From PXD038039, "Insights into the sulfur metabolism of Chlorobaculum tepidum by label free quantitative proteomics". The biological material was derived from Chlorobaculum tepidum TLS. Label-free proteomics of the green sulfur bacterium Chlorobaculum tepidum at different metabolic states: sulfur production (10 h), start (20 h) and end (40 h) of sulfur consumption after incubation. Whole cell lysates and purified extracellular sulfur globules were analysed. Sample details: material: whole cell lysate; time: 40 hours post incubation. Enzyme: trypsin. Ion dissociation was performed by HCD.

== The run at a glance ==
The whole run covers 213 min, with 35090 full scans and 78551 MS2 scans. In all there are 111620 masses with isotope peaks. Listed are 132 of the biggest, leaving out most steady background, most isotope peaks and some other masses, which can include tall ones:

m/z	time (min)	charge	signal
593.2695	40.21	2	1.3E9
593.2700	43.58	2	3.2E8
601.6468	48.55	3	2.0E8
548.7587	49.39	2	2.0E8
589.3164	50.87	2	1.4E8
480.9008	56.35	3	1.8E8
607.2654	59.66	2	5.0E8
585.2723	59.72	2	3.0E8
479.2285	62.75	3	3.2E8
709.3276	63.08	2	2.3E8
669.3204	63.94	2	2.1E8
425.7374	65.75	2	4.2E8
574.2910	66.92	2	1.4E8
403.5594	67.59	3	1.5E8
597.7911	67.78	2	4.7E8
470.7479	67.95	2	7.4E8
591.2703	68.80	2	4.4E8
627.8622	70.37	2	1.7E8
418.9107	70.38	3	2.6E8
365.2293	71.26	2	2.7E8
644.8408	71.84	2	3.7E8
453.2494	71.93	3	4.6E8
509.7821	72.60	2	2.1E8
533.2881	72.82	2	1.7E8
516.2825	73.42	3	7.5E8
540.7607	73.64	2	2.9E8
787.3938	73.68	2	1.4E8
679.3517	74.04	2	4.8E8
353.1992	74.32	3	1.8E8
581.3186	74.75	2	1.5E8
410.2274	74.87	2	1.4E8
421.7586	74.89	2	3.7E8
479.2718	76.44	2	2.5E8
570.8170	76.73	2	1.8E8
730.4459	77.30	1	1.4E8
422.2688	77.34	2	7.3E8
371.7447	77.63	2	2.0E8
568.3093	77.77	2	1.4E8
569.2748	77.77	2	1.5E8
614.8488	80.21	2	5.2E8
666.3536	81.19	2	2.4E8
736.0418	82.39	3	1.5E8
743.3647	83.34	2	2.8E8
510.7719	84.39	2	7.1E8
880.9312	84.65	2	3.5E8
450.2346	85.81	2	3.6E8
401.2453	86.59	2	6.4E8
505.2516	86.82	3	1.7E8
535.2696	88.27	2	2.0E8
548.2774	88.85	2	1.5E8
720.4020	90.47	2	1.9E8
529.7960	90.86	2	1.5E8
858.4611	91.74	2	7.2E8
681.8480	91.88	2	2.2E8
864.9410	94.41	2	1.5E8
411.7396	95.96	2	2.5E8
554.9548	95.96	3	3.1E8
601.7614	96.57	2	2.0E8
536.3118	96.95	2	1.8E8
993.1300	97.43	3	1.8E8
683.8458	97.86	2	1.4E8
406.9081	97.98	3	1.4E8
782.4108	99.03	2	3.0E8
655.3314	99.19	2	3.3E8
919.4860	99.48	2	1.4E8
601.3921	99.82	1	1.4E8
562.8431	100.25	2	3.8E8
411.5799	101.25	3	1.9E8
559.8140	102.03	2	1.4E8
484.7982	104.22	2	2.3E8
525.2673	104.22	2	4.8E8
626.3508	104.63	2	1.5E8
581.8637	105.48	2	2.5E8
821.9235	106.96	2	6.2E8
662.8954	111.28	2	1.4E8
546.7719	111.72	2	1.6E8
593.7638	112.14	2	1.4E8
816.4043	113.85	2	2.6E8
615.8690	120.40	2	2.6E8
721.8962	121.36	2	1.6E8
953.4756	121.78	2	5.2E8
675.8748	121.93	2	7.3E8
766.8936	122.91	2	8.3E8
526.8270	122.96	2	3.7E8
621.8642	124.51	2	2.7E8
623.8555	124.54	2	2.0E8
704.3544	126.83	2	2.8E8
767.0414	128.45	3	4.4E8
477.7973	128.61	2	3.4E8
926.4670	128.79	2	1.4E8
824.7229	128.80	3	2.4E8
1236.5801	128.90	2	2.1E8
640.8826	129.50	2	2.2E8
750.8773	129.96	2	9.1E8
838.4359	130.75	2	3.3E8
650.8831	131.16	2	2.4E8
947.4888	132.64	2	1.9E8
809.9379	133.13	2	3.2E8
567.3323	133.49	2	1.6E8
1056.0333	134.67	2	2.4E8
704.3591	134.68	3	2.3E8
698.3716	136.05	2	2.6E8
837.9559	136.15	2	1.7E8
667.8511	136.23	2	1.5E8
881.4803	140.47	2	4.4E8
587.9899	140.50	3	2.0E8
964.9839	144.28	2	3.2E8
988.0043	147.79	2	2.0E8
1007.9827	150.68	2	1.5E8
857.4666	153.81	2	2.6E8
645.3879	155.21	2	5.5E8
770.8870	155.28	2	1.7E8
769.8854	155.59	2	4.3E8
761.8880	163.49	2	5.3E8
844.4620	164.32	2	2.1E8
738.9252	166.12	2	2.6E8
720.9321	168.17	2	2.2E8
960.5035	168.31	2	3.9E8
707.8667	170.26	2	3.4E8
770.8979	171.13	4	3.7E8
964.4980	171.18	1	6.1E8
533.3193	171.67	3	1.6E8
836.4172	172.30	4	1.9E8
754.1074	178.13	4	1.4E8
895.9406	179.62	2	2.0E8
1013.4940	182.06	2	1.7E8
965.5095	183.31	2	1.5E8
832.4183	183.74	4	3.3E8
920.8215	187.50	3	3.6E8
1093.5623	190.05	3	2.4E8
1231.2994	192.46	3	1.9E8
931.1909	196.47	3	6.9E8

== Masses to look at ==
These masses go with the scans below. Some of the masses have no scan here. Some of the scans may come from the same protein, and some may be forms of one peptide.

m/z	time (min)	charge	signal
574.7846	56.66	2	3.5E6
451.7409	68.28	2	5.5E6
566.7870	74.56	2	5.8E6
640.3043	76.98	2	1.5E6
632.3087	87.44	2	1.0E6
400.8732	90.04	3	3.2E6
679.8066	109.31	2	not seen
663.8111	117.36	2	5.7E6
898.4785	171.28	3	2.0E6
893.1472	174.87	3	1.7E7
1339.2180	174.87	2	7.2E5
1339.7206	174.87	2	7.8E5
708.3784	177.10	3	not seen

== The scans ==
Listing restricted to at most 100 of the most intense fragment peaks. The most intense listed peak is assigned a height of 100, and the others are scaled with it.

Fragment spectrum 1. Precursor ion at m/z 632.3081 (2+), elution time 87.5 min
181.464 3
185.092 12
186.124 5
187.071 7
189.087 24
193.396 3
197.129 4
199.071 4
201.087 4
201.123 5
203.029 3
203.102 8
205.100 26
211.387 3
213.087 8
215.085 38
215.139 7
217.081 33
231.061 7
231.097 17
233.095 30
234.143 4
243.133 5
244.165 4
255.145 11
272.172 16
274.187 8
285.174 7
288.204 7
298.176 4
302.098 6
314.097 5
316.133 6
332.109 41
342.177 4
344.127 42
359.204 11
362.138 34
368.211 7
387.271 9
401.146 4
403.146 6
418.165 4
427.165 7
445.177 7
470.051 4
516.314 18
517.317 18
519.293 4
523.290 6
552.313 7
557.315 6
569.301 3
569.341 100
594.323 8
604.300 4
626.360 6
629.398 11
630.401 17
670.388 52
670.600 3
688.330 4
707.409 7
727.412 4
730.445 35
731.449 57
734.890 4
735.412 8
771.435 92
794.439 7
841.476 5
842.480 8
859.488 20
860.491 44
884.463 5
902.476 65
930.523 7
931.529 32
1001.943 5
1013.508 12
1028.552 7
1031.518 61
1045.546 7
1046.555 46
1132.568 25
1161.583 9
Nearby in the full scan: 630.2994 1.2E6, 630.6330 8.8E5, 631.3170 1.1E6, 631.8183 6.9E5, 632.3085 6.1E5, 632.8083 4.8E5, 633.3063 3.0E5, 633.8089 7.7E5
Candidate sequences:
- MTEMTTPLSPR 99%
Protein: Probable phosphoketolase (CT1524, Q8KCA0)
Peaks accounted for:
185.09 SP internal
201.12 LS internal
203.10 TT internal
205.10 a2
213.09 TE-H2O internal
215.09 b2-H2O
231.10 TE internal
233.10 b2
255.15 y2-NH3
272.17 y2
285.17 y5²⁺
298.18 PLS internal
342.18 y3-NH3
344.13 b3-H2O
359.20 y3
362.14 b3
552.31 y5-NH3
569.34 y5
670.39 y6
771.44 y7
884.46 y8-H2O
902.48 y8
1013.51 y9-H2O
1031.52 y9
1132.57 y10
Further peaks fit a co-eluting peptide: TDDAETIEIVR/2 at m/z 631.32, with b2 217.08, y2 274.19, b3 332.11, y3 387.27, b4 403.15, y4 516.31, y5 629.40, y6 730.45, y7 859.49, y8 930.52, y9 1045.55

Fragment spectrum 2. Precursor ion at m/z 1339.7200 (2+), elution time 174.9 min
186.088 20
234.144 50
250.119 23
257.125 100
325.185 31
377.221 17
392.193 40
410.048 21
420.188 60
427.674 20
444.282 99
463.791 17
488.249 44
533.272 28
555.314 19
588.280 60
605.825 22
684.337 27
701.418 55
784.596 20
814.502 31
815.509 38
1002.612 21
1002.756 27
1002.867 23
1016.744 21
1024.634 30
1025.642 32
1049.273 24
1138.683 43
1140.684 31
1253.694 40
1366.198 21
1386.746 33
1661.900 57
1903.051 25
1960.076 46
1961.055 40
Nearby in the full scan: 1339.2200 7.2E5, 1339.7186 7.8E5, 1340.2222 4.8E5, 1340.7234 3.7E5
Candidate sequences:
- AANYLSVGQIYLMDNPLLKEPLSK with an M+1 precursor 85%
Protein: Probable phosphoketolase (CT1524, Q8KCA0)
Peaks accounted for:
186.09 AN internal
234.14 y2
257.13 b3
325.19 NPL internal
392.19 a4
420.19 b4
444.28 y4
533.27 b5
555.31 y5-H2O
701.42 y6
814.50 y7
815.51 y7 iso1
1024.63 y9
1025.64 y9 iso1
1138.68 y10

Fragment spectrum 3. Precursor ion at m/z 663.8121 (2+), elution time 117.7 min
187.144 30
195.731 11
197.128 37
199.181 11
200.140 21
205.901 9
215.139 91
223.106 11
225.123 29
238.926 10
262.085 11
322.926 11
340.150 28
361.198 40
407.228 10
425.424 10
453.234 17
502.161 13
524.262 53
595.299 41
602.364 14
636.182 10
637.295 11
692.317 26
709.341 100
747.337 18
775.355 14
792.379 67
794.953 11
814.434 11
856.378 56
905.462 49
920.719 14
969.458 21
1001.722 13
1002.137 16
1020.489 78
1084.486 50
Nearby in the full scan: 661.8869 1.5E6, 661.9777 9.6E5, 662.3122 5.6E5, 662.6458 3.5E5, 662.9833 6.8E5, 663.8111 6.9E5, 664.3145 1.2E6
Candidate sequences:
- ELDLM[Oxidation]NAYWR 99%
Protein: Probable phosphoketolase (CT1524, Q8KCA0)
Peaks accounted for:
215.14 a2
225.12 b2-H2O
262.09 M[Oxidation]N internal
340.15 b3-H2O
361.20 y2
453.23 b4-H2O
524.26 y3
595.30 y4
692.32 y5-NH3
709.34 y5
792.38 y6-CH4SO
856.38 y6
905.46 y7-CH4SO
969.46 y7
1020.49 y8-CH4SO
1084.49 y8

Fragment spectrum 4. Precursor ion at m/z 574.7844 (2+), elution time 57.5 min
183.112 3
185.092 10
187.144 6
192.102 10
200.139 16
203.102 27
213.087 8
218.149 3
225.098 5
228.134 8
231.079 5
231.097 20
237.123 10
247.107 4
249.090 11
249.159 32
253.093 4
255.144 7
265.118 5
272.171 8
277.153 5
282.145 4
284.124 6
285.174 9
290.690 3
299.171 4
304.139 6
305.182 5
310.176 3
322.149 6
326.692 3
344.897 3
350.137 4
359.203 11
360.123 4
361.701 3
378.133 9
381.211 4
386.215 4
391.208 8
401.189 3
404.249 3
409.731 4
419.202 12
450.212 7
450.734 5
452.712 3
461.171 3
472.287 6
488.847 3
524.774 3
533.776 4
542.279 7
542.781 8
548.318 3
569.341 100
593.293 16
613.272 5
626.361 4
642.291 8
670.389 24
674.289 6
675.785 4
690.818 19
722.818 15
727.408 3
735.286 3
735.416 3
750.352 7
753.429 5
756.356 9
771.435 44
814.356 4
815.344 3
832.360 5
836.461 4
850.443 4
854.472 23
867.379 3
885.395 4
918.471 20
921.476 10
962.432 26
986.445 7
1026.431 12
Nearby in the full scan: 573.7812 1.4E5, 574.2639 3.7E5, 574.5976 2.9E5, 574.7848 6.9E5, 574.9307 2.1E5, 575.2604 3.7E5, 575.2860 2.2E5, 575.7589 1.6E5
Against scan 1, this peptide measures about 115.05 Da lighter. Recurring here: scan 1's y2, y3, y5, y5²⁺, y6 and y7.
Candidate sequences:
- TEM[Oxidation]TTPLSPR 99%
Protein: Probable phosphoketolase (CT1524, Q8KCA0)
Peaks accounted for:
185.09 SP internal
203.10 a2
213.09 b2-H2O
231.08 M[Oxidation]T-H2O internal
231.10 b2
249.09 M[Oxidation]T internal
255.14 y2-NH3
272.17 y2
285.17 y5²⁺
326.69 y6-H2O²⁺
350.14 a3
359.20 y3
360.12 b3-H2O
378.13 b3
450.73 y8-H2O²⁺
461.17 b4-H2O
472.29 y4
542.78 precursor-CH4SO²⁺
569.34 y5
670.39 y6
753.43 y7-H2O
771.44 y7
854.47 y8-CH4SO
918.47 y8
Further peaks fit a co-eluting peptide: YTEYPDAYK/2 at m/z 575.26, with b2 265.12, y2 310.18, y3 381.21, y5 593.29, y6 756.36, y7 885.40, y8 986.45

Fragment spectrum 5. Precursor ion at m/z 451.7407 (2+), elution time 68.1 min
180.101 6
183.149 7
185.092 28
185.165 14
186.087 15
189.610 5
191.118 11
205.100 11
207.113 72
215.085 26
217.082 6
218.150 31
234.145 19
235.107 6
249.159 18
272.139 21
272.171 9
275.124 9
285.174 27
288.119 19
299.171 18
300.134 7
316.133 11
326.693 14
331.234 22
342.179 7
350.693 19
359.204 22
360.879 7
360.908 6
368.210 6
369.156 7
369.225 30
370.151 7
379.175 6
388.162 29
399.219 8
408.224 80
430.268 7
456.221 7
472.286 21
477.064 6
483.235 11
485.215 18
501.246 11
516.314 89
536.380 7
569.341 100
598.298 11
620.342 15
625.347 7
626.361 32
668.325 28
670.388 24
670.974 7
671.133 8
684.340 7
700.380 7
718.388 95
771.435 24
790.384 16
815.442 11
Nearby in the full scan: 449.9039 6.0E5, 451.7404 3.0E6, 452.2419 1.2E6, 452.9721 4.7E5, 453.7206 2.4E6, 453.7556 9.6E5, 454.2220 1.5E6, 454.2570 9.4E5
Compared with scan 1, this peptide measures about 361.13 Da lighter. Recurring here: scan 1's y2, y3, y5, y5²⁺, y6 and y7.
Candidate sequences:
- MTTPLSPR 99%
Protein: Probable phosphoketolase (CT1524, Q8KCA0)
Peaks accounted for:
205.10 a2
215.09 b2-H2O
272.17 y2
285.17 y5²⁺
316.13 b3-H2O
326.69 y6-H2O²⁺
342.18 y3-NH3
359.20 y3
472.29 y4
569.34 y5
670.39 y6
771.44 y7

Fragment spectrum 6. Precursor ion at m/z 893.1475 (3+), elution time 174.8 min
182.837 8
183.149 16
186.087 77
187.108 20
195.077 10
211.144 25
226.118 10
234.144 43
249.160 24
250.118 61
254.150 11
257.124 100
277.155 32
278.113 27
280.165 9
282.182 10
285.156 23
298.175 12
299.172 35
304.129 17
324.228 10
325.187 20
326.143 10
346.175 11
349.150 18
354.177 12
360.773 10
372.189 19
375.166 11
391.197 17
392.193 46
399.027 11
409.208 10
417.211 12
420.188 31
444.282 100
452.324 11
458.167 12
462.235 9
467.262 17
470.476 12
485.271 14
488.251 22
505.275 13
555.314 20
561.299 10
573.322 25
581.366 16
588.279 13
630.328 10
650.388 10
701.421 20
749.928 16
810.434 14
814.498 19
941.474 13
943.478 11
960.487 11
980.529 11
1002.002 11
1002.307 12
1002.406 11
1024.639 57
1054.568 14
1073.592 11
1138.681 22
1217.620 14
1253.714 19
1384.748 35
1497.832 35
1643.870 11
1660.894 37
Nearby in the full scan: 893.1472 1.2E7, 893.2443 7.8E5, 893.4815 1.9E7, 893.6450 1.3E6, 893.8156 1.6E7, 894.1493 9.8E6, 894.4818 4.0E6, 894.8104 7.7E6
Candidate sequences:
- AANYLSVGQIYLMDNPLLKEPLSK 98%
Protein: Probable phosphoketolase (CT1524, Q8KCA0)
Peaks accounted for:
234.14 y2
257.12 b3
280.17 PLS-H2O internal
285.16 VGQ internal
298.18 PLS internal
299.17 GQI internal
324.23 PLL internal
325.19 NPL internal
349.15 ANY internal
372.19 SVGQ internal
391.20 NYL internal
392.19 a4
420.19 b4
444.28 y4
452.32 PLLK internal
458.17 MDNP internal
462.24 ANYL internal
555.31 y5-H2O
573.32 y5
581.37 PLLKE internal
701.42 y6
814.50 y7
1024.64 y9
1138.68 y10
1253.71 y11
1384.75 y12
1497.83 y13
1643.87 y14-NH3
1660.89 y14

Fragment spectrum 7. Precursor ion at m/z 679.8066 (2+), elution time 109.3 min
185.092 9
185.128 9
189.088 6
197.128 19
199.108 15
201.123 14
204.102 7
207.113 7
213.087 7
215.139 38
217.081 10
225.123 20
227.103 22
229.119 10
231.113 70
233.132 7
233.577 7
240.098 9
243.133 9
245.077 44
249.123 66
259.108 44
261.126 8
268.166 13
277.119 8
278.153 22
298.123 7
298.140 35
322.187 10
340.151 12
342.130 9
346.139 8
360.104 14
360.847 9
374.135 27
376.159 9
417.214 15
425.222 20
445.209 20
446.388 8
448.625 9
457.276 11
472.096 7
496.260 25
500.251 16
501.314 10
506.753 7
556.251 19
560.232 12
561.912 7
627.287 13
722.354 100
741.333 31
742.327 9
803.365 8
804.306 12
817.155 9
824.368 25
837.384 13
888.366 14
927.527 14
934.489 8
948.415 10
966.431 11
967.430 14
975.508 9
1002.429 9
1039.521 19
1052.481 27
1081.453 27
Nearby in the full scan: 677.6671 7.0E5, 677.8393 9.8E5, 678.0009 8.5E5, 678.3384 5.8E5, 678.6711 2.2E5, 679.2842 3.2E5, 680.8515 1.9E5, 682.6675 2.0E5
Relative to scan 3, this peptide measures about 31.99 Da heavier. Moved by the same mass: that scan's y3 to 556.25, y4 to 627.29, y5 to 741.33, y6 to 888.37.
Candidate sequences:
- ELDLM[Oxidation]NAYW[Dioxidation]R 85%
Protein: Probable phosphoketolase (CT1524, Q8KCA0)
Peaks accounted for:
215.14 a2
225.12 b2-H2O
243.13 b2
340.15 b3-H2O
376.16 y2-NH3
556.25 y3
627.29 y4
741.33 y5
803.37 b7
824.37 y6-CH4SO
888.37 y6
948.42 b8-H2O
966.43 b8
967.43 b8 iso1
1052.48 y8-CH4SO

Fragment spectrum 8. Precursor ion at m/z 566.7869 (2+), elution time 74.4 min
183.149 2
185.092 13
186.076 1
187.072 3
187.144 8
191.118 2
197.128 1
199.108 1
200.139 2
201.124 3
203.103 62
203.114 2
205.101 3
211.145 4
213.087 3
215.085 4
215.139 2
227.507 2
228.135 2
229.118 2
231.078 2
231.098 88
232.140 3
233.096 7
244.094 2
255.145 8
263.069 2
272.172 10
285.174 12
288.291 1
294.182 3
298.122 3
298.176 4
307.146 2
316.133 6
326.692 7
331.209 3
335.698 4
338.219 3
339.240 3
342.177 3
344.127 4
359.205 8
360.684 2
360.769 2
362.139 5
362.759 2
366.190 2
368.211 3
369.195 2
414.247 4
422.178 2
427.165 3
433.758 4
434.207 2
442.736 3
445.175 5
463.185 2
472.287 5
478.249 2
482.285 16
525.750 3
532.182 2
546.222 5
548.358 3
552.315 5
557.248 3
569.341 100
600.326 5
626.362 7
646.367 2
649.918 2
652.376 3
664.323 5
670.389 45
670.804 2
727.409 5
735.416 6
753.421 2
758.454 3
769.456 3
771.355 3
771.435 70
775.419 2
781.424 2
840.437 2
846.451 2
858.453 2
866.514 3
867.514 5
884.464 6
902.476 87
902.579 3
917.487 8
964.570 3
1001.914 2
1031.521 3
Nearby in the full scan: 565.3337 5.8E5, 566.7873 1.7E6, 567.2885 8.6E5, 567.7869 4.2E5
Relative to scan 4, the neutral mass is about 16.00 Da lighter. Shared peaks include scan 4's b2, y2, y3, y4, y5, y5²⁺, y6 and y7. Moved by the same mass: scan 4's b3 to 362.14, y8 to 902.48.
Candidate sequences:
- TEMTTPLSPR 99%
Protein: Probable phosphoketolase (CT1524, Q8KCA0)
Peaks accounted for:
183.15 PL-CO internal
185.09 SP internal
199.11 TP internal
201.12 LS internal
203.10 a2
205.10 MT-CO internal
211.15 PL internal
213.09 b2-H2O
215.09 MT-H2O internal
231.10 b2
233.10 MT internal
255.15 y2-NH3
272.17 y2
285.17 y5²⁺
298.18 PLS internal
326.69 y6-H2O²⁺
335.70 y6²⁺
342.18 y3-NH3
344.13 b3-H2O
359.21 y3
362.14 b3
442.74 y8-H2O²⁺
445.18 b4-H2O
463.19 b4
472.29 y4
546.22 b5-H2O
552.32 y5-NH3
569.34 y5
652.38 y6-H2O
670.39 y6
753.42 y7-H2O
771.44 y7
884.46 y8-H2O
902.48 y8
1031.52 y9

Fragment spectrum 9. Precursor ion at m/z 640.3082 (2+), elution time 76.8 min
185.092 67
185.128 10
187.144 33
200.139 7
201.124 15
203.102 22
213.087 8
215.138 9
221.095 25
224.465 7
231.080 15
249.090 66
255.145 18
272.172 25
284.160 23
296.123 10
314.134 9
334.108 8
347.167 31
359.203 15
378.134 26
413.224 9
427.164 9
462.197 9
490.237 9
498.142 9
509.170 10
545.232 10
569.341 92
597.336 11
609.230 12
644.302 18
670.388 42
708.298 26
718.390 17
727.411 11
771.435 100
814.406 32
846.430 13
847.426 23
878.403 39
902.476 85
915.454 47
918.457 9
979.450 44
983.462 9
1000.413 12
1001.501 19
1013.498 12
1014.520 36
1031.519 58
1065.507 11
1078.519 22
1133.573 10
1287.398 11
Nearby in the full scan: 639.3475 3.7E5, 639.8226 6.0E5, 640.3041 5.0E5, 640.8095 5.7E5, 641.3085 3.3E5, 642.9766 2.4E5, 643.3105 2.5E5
Against scan 1, the neutral mass is about 16.00 Da heavier. Recurring here: scan 1's y2, y3, y5, y6, y7, y8 and y9. Moved by the same mass: that scan's b2 to 249.09, b3 to 378.13.
Candidate sequences:
- M[Oxidation]TEMTTPLSPR 90%
Protein: Probable phosphoketolase (CT1524, Q8KCA0)
Peaks accounted for:
185.09 b2-CH4SO
201.12 LS internal
221.10 a2
231.08 b2-H2O
249.09 b2
255.15 y2-NH3
272.17 y2
314.13 b3-CH4SO
359.20 y3
378.13 b3
509.17 b4
569.34 y5
670.39 y6
771.44 y7
902.48 y8
1013.50 y9-H2O
1031.52 y9
Further peaks fit a co-eluting peptide: TTVTGLVM[Oxidation]DGDR/2 at m/z 640.81, with b2 203.10, y3 347.17, y4 462.20, y5 609.23, y6 708.30, y8 878.40, y9 979.45, y10 1078.52

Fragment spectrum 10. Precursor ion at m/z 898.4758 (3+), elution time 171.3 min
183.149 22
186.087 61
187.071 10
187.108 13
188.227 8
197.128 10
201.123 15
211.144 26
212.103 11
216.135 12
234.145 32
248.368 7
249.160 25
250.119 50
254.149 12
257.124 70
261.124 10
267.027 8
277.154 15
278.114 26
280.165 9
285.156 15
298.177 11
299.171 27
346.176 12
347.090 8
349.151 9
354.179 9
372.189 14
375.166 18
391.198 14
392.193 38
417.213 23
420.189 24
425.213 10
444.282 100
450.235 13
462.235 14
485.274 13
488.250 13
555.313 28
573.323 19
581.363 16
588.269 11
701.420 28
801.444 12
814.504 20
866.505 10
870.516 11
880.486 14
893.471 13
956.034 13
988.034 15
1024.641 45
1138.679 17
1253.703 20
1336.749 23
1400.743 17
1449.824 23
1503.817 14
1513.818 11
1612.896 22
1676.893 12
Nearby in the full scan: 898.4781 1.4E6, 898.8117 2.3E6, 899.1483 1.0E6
Against scan 6, this peptide measures about 15.98 Da heavier. Recurring here: scan 6's y2, y4, y5, y6, y7, y9, y10 and y11. Moved by the same mass: that scan's y12 to 1400.74, y13 to 1513.82, y14 to 1676.89.
Candidate sequences:
- AANYLSVGQIYLM[Oxidation]DNPLLKEPLSK 98%
Protein: Probable phosphoketolase (CT1524, Q8KCA0)
Peaks accounted for:
216.14 y2-H2O
234.15 y2
257.12 b3
280.17 PLS-H2O internal
285.16 VGQ internal
298.18 PLS internal
299.17 GQI internal
349.15 ANY internal
372.19 SVGQ internal
391.20 NYL internal
392.19 a4
420.19 b4
444.28 y4
462.24 ANYL internal
555.31 y5-H2O
573.32 y5
581.36 PLLKE internal
701.42 y6
814.50 y7
956.03 y17-CH4SO²⁺
988.03 y17²⁺
1024.64 y9
1138.68 y10
1253.70 y11
1336.75 y12-CH4SO
1400.74 y12
1449.82 y13-CH4SO
1513.82 y13
1612.90 y14-CH4SO
1676.89 y14

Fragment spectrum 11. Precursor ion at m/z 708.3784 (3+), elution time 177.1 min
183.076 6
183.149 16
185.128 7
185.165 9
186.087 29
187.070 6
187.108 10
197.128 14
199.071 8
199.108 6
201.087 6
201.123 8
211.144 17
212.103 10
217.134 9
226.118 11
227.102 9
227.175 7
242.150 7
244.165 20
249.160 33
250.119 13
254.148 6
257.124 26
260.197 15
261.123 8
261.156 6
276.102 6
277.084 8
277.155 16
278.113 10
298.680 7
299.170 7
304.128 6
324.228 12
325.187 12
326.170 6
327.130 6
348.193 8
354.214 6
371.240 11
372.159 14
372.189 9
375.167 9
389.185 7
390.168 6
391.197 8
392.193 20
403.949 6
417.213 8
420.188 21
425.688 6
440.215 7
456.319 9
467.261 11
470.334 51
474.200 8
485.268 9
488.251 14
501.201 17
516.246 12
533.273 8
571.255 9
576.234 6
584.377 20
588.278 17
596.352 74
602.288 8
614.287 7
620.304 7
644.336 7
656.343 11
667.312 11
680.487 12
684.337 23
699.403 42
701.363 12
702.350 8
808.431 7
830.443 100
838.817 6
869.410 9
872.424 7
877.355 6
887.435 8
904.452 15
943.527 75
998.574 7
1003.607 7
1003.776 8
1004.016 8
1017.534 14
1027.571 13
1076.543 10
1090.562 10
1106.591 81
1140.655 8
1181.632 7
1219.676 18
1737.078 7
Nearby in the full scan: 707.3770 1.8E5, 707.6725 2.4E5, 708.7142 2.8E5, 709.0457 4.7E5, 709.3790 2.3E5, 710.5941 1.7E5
Against scan 6, this peptide measures about 554.31 Da lighter. The peaks in common include that scan's b3 and b4. Shifted by that mass: scan 6's y7 to 260.20 (y2 here), y9 to 470.33 (y4 here), y10 to 584.38 (y5 here), y11 to 699.40 (y6 here), y12 to 830.44 (y7 here).
Candidate sequences:
- AANYLSVGQIYLMDNPLLK 99%
Protein: Probable phosphoketolase (CT1524, Q8KCA0)
Peaks accounted for:
257.12 b3
260.20 y2
299.17 GQI internal
324.23 PLL internal
325.19 NPL internal
327.13 DNP internal
372.19 SVGQ internal
391.20 NYL internal
392.19 a4
420.19 b4
440.22 DNPL internal
470.33 y4
474.20 LMDN internal
516.25 b5-NH3
533.27 b5
584.38 y5
602.29 b6-H2O
620.30 b6
699.40 y6
701.36 b7-H2O
702.35 b7-NH3
830.44 y7
904.45 b9
943.53 y8
1017.53 b10
1106.59 y9
1219.68 y10

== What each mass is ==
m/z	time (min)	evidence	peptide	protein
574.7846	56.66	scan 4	TEM[Oxidation]TTPLSPR	CT1524
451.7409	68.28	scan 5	MTTPLSPR	CT1524
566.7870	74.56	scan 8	TEMTTPLSPR	CT1524
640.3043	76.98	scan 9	M[Oxidation]TEMTTPLSPR	CT1524
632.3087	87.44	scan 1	MTEMTTPLSPR	CT1524
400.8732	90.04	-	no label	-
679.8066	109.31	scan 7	ELDLM[Oxidation]NAYW[Dioxidation]R	CT1524
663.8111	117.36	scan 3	ELDLM[Oxidation]NAYWR	CT1524
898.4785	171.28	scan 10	AANYLSVGQIYLM[Oxidation]DNPLLKEPLSK	CT1524
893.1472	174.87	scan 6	AANYLSVGQIYLMDNPLLKEPLSK	CT1524
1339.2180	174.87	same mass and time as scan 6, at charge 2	AANYLSVGQIYLMDNPLLKEPLSK	CT1524
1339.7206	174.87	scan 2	AANYLSVGQIYLMDNPLLKEPLSK with an M+1 precursor	CT1524
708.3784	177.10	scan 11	AANYLSVGQIYLMDNPLLK	CT1524

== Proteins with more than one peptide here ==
- Scans 1, 2, 3, 4, 5, 6, 7, 8, 9, 10 and 11: 6 peptides of Probable phosphoketolase (CT1524, Q8KCA0). These scans cover residues 1-45 of its 791 residues.